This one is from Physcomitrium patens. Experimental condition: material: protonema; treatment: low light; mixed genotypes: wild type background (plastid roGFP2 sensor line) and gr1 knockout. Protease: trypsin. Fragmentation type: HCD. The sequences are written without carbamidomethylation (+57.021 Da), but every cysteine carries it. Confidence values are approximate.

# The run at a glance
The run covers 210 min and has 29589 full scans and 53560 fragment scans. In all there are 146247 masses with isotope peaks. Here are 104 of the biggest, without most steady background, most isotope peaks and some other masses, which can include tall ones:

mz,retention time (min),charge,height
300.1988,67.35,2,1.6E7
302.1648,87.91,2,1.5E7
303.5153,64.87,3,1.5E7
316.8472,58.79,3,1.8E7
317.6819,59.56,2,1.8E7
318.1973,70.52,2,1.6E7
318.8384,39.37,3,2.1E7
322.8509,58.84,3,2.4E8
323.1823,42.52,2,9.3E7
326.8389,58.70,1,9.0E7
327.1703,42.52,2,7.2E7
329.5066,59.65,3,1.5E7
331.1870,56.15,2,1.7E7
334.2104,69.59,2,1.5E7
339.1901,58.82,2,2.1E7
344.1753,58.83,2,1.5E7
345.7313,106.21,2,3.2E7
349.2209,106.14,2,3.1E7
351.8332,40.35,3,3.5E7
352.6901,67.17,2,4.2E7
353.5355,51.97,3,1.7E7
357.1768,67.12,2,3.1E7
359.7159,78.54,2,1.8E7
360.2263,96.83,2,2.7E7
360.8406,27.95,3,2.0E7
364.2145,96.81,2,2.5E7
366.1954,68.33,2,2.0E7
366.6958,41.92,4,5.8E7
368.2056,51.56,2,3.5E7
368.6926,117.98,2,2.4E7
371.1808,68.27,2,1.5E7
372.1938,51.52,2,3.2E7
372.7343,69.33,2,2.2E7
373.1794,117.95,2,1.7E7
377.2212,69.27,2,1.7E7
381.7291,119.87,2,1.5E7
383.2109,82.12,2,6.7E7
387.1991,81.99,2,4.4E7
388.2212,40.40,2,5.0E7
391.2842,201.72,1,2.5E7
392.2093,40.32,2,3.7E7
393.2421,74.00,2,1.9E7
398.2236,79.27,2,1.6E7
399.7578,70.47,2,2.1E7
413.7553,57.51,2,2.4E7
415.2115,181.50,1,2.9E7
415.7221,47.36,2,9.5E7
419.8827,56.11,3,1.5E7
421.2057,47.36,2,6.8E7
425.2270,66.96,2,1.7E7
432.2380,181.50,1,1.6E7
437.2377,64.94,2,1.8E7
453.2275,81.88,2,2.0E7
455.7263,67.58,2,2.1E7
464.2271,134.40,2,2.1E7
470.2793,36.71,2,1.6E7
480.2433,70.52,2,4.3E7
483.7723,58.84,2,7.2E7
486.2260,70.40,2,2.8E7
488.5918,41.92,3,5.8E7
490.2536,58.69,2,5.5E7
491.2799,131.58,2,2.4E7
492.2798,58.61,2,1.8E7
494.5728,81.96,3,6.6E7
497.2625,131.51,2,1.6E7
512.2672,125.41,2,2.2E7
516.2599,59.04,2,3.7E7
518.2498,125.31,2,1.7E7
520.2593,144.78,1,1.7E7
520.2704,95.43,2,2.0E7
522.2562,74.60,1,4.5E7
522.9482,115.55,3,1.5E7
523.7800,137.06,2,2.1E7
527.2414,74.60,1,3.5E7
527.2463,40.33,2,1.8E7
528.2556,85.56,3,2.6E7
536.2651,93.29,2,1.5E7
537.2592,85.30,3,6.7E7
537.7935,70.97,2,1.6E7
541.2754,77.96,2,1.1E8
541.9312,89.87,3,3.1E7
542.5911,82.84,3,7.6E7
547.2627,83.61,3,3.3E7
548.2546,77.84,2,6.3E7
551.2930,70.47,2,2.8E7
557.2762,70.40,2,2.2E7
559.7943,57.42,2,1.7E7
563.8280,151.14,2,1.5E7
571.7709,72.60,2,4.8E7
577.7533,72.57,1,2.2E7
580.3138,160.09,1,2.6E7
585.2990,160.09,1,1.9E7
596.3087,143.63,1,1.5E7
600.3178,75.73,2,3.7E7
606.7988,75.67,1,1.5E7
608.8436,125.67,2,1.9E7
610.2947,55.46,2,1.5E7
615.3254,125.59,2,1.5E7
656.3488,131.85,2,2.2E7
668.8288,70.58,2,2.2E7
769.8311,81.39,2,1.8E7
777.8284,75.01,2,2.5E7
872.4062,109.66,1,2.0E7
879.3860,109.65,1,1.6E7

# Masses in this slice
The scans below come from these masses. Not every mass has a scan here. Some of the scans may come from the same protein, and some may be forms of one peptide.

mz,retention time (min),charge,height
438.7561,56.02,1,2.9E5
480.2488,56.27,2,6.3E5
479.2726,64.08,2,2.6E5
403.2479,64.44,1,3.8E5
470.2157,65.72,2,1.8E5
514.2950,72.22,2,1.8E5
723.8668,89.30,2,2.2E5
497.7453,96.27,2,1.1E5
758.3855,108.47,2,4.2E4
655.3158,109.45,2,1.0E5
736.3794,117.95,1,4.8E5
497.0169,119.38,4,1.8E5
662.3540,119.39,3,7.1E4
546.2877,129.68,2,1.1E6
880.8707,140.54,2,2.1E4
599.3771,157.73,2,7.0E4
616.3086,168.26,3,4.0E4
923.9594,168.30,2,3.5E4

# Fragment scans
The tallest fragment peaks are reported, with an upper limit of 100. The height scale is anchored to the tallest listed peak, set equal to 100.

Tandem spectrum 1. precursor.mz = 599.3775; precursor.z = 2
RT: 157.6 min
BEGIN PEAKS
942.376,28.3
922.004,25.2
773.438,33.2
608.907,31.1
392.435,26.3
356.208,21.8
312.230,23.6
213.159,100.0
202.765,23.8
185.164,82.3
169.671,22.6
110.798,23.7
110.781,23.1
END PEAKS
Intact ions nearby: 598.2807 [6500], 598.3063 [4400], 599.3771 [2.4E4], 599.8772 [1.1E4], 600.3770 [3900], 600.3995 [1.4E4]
Peak assignments:
| m/z | ion |
|---|---|
| 185.164 | a2 |
| 213.159 | b2 |
| 312.230 | b3 |
| 773.438 | y7 |
Best match: VLVLVDDLAIK (confidence 0.90)

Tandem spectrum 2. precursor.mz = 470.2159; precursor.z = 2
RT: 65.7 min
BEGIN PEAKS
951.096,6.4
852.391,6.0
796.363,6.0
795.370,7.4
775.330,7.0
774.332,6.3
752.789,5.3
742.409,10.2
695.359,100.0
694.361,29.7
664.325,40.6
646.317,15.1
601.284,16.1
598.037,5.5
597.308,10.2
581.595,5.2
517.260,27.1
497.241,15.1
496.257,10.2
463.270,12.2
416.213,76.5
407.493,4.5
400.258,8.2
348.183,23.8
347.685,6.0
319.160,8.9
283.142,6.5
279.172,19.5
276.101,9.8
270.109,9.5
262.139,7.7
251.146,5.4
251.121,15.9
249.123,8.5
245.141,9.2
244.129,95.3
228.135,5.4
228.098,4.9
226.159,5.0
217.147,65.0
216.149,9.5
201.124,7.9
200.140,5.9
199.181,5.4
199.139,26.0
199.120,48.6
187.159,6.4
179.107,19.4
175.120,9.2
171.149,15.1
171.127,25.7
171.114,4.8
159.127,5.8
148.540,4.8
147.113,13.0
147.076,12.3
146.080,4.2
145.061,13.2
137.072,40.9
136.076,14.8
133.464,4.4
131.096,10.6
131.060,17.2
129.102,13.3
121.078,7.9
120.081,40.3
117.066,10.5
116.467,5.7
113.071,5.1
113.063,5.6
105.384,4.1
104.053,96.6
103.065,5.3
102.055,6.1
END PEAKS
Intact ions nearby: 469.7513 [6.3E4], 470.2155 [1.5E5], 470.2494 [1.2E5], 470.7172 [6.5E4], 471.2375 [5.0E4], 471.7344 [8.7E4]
Peak assignments:
| m/z | ion |
|---|---|
| 104.053 | imm. M |
| 117.066 | a2 |
| 120.081 | imm. F |
| 129.102 | y1-H2O |
| 145.061 | b2 |
| 147.113 | y1 |
| 244.129 | y2-H2O |
| 262.139 | y2 |
| 270.109 | internal PGD |
| 276.101 | b3 |
| 319.160 | y3 |
| 416.213 | y4 |
| 517.260 | y5 |
| 646.317 | y6-H2O |
| 664.325 | y6 |
| 795.370 | y7 |
| 852.391 | y8 |
Best match: SGMFTPGDK (confidence 0.99)

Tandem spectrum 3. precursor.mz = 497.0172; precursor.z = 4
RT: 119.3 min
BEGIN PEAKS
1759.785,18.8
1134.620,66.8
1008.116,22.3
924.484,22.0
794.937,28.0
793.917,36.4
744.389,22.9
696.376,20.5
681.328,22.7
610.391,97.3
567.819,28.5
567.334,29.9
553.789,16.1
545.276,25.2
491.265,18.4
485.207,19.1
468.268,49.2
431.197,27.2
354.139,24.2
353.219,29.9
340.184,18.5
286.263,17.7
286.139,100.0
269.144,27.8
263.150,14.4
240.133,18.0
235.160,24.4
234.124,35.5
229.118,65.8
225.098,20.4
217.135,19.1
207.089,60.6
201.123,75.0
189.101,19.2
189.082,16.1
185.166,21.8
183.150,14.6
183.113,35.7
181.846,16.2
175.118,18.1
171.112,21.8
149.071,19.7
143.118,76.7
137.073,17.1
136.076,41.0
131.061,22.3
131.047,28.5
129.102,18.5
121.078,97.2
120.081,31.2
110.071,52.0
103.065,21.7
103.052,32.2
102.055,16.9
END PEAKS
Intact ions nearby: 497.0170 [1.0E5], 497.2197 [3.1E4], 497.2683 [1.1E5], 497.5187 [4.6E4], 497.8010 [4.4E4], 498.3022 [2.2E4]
Peak assignments:
| m/z | ion |
|---|---|
| 102.055 | imm. E |
| 110.071 | imm. H |
| 175.118 | y1 |
| 201.123 | a2 |
| 229.118 | b2 |
| 286.139 | b3 |
| 340.184 | y6-NH3(2+) |
| 354.139 | internal ESH |
| 468.268 | y4 |
| 567.334 | y5 |
| 567.819 | y10(2+) |
| 696.376 | y6 |
| 744.389 | y13(2+) |
| 793.917 | y14(2+) |
| 924.484 | y8 |
| 1134.620 | y10 |
Best match: LDGLVESHPIEVEVGHVR (confidence 0.99)

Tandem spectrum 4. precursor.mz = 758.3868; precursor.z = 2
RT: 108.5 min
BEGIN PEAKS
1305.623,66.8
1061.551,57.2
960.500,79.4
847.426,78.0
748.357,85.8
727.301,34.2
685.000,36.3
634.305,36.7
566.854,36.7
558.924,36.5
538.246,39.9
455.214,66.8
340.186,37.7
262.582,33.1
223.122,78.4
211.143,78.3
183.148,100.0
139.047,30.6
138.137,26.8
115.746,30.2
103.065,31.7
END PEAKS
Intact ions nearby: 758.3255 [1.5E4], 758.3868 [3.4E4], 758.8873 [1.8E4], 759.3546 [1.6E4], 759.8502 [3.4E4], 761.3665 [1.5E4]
Peak assignments:
| m/z | ion |
|---|---|
| 183.148 | a2 |
| 211.143 | b2 |
| 340.186 | b3 |
| 455.214 | b4 |
| 538.246 | b5-H2O |
| 634.305 | y6 |
| 748.357 | y7 |
| 847.426 | y8 |
| 960.500 | y9 |
| 1061.551 | y10 |
| 1305.623 | y12 |
Best match: PLEDTIVNTGEATR (confidence 0.99)

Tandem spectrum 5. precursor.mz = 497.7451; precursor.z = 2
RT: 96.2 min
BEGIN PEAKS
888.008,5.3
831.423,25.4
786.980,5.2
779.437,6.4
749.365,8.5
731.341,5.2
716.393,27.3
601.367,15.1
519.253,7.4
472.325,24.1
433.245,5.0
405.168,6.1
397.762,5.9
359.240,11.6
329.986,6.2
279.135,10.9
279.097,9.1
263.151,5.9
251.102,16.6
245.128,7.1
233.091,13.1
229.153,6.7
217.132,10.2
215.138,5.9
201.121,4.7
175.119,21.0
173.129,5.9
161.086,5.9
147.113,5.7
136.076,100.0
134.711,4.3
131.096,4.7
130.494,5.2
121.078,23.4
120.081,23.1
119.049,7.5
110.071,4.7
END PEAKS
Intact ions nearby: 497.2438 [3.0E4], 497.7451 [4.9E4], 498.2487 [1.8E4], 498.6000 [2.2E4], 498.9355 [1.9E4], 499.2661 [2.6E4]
Peak assignments:
| m/z | ion |
|---|---|
| 136.076 | imm. Y |
| 175.119 | y1 |
| 251.102 | a2 |
| 279.097 | b2 |
| 359.240 | y3 |
| 472.325 | y4 |
| 601.367 | y5 |
| 716.393 | y6 |
| 831.423 | y7 |
Best match: YDDELALR (confidence 0.99)

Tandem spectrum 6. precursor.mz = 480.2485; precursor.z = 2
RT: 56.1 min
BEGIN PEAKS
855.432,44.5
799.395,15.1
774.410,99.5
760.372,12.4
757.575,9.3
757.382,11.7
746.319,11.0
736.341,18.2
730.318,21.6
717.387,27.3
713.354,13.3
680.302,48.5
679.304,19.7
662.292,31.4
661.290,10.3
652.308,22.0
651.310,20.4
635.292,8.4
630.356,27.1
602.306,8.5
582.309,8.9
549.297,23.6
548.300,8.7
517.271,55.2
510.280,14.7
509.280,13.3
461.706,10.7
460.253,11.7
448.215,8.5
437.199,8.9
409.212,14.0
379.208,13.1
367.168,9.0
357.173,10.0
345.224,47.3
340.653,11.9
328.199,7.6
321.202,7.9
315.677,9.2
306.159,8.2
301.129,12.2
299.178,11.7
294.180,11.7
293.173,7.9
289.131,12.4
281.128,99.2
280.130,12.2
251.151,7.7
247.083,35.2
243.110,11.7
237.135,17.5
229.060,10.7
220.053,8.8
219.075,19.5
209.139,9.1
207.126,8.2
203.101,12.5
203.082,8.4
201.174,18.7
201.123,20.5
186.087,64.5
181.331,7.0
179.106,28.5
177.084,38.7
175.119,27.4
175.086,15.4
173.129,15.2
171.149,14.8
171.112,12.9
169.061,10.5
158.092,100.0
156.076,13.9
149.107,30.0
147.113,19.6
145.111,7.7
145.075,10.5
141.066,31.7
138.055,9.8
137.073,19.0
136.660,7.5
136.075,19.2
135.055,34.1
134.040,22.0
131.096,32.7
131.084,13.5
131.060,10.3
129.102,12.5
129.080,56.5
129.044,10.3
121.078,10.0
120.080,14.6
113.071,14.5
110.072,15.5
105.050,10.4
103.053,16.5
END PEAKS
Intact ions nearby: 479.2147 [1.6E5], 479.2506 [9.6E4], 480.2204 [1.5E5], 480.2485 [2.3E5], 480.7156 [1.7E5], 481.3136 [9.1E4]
Peak assignments:
| m/z | ion |
|---|---|
| 158.092 | a2 |
| 169.061 | b2-NH3 |
| 175.119 | y1 |
| 186.087 | b2 |
| 243.110 | b3 |
| 315.677 | y6(2+) |
| 328.199 | y3-NH3 |
| 345.224 | y3 |
| 460.253 | y4 |
| 517.271 | y5 |
| 630.356 | y6 |
| 717.387 | y7 |
| 757.382 | y8-NH3 |
| 774.410 | y8 |
Best match: NAGSIGDGIR (confidence 0.99)

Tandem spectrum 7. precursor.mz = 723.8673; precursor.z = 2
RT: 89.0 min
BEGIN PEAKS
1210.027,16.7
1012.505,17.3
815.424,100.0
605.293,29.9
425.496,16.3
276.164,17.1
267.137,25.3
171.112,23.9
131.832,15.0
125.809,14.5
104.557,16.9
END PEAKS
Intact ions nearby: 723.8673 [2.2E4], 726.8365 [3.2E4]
Peak assignments:
| m/z | ion |
|---|---|
| 171.112 | b2 |
| 276.164 | y2 |
| 605.293 | y5 |
| 815.424 | y7 |
| 1012.505 | y9-CH4SO |
Best match: VALSNM[Oxidation]PIAEETR (confidence 0.90)

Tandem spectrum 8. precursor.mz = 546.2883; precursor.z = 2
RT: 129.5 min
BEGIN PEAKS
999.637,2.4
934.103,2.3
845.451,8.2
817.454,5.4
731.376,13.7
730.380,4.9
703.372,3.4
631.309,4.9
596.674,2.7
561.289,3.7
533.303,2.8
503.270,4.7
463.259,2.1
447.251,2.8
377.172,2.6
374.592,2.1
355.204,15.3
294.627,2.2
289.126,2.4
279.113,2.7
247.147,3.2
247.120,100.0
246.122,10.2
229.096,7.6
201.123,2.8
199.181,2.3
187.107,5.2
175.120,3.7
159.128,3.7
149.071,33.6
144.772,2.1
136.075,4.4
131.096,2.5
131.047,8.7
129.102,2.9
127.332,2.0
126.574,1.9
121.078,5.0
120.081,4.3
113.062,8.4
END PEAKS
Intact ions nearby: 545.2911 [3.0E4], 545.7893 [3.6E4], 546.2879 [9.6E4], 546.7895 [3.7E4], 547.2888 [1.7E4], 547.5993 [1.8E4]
Peak assignments: none made
Best match: unidentified

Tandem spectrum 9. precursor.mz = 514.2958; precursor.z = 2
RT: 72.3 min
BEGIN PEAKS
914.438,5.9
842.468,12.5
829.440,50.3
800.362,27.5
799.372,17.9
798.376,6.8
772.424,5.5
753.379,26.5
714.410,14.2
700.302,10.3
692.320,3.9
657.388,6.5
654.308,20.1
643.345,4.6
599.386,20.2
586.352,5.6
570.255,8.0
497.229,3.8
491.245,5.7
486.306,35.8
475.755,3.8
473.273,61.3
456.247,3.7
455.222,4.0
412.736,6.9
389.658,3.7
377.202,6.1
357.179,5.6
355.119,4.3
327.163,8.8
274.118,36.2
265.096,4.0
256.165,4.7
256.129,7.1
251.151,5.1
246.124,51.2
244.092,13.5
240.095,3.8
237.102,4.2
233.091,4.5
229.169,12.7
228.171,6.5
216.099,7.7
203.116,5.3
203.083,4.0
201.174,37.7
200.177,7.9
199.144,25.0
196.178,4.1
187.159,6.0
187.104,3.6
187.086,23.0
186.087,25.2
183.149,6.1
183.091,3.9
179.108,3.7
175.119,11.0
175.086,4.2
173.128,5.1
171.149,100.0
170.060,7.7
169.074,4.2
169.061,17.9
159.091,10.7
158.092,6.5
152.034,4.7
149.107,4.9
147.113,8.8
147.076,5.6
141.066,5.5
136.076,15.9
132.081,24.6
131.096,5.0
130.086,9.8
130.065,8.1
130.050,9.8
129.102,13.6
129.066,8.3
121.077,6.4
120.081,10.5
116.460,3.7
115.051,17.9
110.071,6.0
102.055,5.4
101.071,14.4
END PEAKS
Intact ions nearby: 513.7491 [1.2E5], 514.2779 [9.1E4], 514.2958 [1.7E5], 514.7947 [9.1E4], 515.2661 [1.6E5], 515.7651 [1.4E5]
Peak assignments:
| m/z | ion |
|---|---|
| 129.102 | y1-H2O |
| 130.086 | y1-NH3 |
| 147.113 | y1 |
| 171.149 | a2 |
| 199.144 | b2 |
| 228.171 | a3 |
| 244.092 | internal GDA |
| 256.129 | internal PSA |
| 256.165 | b3 |
| 357.179 | internal GDAI |
| 456.247 | y5-NH3 |
| 473.273 | y5 |
| 586.352 | y6 |
| 657.388 | y7 |
| 772.424 | y8 |
| 829.440 | y9 |
Best match: VVGDAIPSAAK (confidence 0.99)
Another precursor seems to contribute: GQQDIPLTR (2+), giving y1 175.119, b2 186.087, y4 486.306, y5 599.386, y6 714.410, y7 842.468

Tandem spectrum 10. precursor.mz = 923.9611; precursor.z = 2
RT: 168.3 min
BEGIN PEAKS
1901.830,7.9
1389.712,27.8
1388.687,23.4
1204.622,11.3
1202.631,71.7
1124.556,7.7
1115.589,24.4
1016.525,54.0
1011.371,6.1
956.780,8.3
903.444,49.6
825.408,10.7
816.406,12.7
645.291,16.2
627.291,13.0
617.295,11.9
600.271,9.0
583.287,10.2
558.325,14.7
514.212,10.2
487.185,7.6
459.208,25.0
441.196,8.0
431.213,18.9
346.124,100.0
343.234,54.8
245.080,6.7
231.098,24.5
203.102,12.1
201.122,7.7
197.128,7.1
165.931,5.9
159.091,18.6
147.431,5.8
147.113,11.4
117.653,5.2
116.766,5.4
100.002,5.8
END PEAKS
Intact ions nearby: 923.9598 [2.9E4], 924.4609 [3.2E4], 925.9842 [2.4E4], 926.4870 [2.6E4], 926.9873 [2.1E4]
Peak assignments:
| m/z | ion |
|---|---|
| 147.113 | y1 |
| 159.091 | imm. W |
| 197.128 | internal PV |
| 201.122 | internal LS |
| 203.102 | a2 |
| 231.098 | b2 |
| 343.234 | y3 |
| 346.124 | b3 |
| 431.213 | a4 |
| 441.196 | b4-H2O |
| 459.208 | b4 |
| 558.325 | y6 |
| 617.295 | a5 |
| 645.291 | b5 |
| 816.406 | y8 |
| 903.444 | y9 |
| 1016.525 | y10 |
| 1115.589 | y11 |
| 1202.631 | y12 |
Best match: TEDLWSVLSEESGAPVK (confidence 0.99)

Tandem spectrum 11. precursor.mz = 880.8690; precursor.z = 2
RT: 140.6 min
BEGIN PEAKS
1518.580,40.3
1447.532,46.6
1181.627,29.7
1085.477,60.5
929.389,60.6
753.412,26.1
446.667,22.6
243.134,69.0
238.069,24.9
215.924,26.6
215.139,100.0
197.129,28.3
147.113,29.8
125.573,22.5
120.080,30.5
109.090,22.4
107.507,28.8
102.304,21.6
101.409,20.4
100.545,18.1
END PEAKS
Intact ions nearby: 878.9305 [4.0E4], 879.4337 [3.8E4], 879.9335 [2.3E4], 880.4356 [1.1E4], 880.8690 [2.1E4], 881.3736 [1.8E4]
Peak assignments:
| m/z | ion |
|---|---|
| 120.080 | imm. F |
| 147.113 | y1 |
| 215.139 | a2 |
| 243.134 | b2 |
| 929.389 | y7 |
| 1085.477 | y9 |
Best match: EIASDCGVDFDEFEK (confidence 0.90)

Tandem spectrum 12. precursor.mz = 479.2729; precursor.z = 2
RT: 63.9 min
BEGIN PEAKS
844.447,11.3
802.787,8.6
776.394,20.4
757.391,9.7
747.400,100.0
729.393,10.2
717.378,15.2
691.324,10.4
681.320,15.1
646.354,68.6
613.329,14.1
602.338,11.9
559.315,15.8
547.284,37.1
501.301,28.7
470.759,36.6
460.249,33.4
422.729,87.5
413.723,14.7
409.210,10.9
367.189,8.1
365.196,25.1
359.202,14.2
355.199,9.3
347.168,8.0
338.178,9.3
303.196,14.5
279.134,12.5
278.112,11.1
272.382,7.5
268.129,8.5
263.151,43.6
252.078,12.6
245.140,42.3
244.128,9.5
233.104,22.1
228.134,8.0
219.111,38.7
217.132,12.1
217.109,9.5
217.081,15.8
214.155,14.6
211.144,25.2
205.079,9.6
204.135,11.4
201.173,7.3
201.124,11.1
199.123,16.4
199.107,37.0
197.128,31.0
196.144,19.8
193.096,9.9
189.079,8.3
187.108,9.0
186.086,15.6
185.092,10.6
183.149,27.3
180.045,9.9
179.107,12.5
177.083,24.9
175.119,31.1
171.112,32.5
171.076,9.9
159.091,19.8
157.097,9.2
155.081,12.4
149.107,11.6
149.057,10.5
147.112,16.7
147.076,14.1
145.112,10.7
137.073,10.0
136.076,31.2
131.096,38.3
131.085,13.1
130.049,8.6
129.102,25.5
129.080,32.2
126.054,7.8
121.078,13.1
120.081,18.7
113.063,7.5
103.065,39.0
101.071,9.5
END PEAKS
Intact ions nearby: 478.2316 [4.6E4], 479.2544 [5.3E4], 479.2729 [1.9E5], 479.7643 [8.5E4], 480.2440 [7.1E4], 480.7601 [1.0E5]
Peak assignments:
| m/z | ion |
|---|---|
| 175.119 | y1 |
| 183.149 | a2 |
| 211.144 | b2 |
| 359.202 | y3 |
| 365.196 | y7-H2O(2+) |
| 413.723 | y8-H2O(2+) |
| 422.729 | y8(2+) |
| 460.249 | y4 |
| 470.759 | precursor-NH3(2+) |
| 559.315 | y5 |
| 646.354 | y6 |
| 729.393 | y7-H2O |
| 747.400 | y7 |
| 844.447 | y8 |
Best match: LPTSVTPSR (confidence 0.99)

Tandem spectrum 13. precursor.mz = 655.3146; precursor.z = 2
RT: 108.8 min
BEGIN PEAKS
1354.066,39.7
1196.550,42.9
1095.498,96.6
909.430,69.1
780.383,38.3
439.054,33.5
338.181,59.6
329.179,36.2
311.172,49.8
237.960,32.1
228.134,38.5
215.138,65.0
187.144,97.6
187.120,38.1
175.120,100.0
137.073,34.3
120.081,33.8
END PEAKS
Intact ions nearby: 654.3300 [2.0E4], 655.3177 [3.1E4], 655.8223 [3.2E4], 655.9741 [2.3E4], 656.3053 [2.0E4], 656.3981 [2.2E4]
Peak assignments:
| m/z | ion |
|---|---|
| 175.120 | y1 |
| 187.144 | a2 |
| 215.138 | b2 |
| 338.181 | y2 |
| 780.383 | y6 |
| 909.430 | y7 |
| 1095.498 | y9 |
| 1196.550 | y10 |
Best match: ITDAEELAEYR (confidence 0.99)

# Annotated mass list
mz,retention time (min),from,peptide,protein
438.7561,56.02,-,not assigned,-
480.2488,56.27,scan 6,NAGSIGDGIR,PDZ domain-containing protein (A0A2K1IYJ7)
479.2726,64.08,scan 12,LPTSVTPSR,Aminopeptidase (A9TQY2)
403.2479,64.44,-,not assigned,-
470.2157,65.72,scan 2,SGMFTPGDK,PDZ domain-containing protein (A0A2K1IYJ7)
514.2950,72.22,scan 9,VVGDAIPSAAK,Aminopeptidase (A9TQY2)
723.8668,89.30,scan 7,VALSNM[Oxidation]PIAEETR,Aminopeptidase (A9TQY2)
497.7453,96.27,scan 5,YDDELALR,Aminopeptidase (A9TQY2)
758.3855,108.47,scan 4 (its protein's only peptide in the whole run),PLEDTIVNTGEATR,Glucose-1-phosphate adenylyltransferase (A0A2K1JTM4) (rests on one peptide)
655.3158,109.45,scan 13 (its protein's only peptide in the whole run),ITDAEELAEYR,Uncharacterized protein (A9RF36) (rests on one peptide)
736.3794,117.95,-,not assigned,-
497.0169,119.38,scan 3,LDGLVESHPIEVEVGHVR,Aminopeptidase (A9TQY2)
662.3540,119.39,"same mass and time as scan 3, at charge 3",LDGLVESHPIEVEVGHVR,Aminopeptidase (A9TQY2)
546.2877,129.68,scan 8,not assigned,-
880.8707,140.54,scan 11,EIASDCGVDFDEFEK,Dolichyl-diphosphooligosaccharide--protein glycosyltransferase 48 kDa subunit (A9SFI1)
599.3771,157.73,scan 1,VLVLVDDLAIK,Dolichyl-diphosphooligosaccharide--protein glycosyltransferase 48 kDa subunit (A9SFI1)
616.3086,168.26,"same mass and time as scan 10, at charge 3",TEDLWSVLSEESGAPVK,Aminopeptidase (A9TQY2)
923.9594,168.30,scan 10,TEDLWSVLSEESGAPVK,Aminopeptidase (A9TQY2)

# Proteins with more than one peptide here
- Scans 1 and 11: 2 peptides of Dolichyl-diphosphooligosaccharide--protein glycosyltransferase 48 kDa subunit (LOC112276933, A9SFI1). These scans cover residues 37-47 and 130-144 of its 441 residues.
- Scans 2 and 6: 2 peptides of PDZ domain-containing protein (LOC112272708, A0A2K1IYJ7). These scans cover residues 125-133 and 191-200 of its 337 residues.
- Scans 3, 5, 7, 9, 10 and 12: 6 peptides of Aminopeptidase (LOC112296078, A9TQY2). These scans cover residues 42-50, 201-213, 397-414, 462-478, 591-598 and 663-673 of its 918 residues.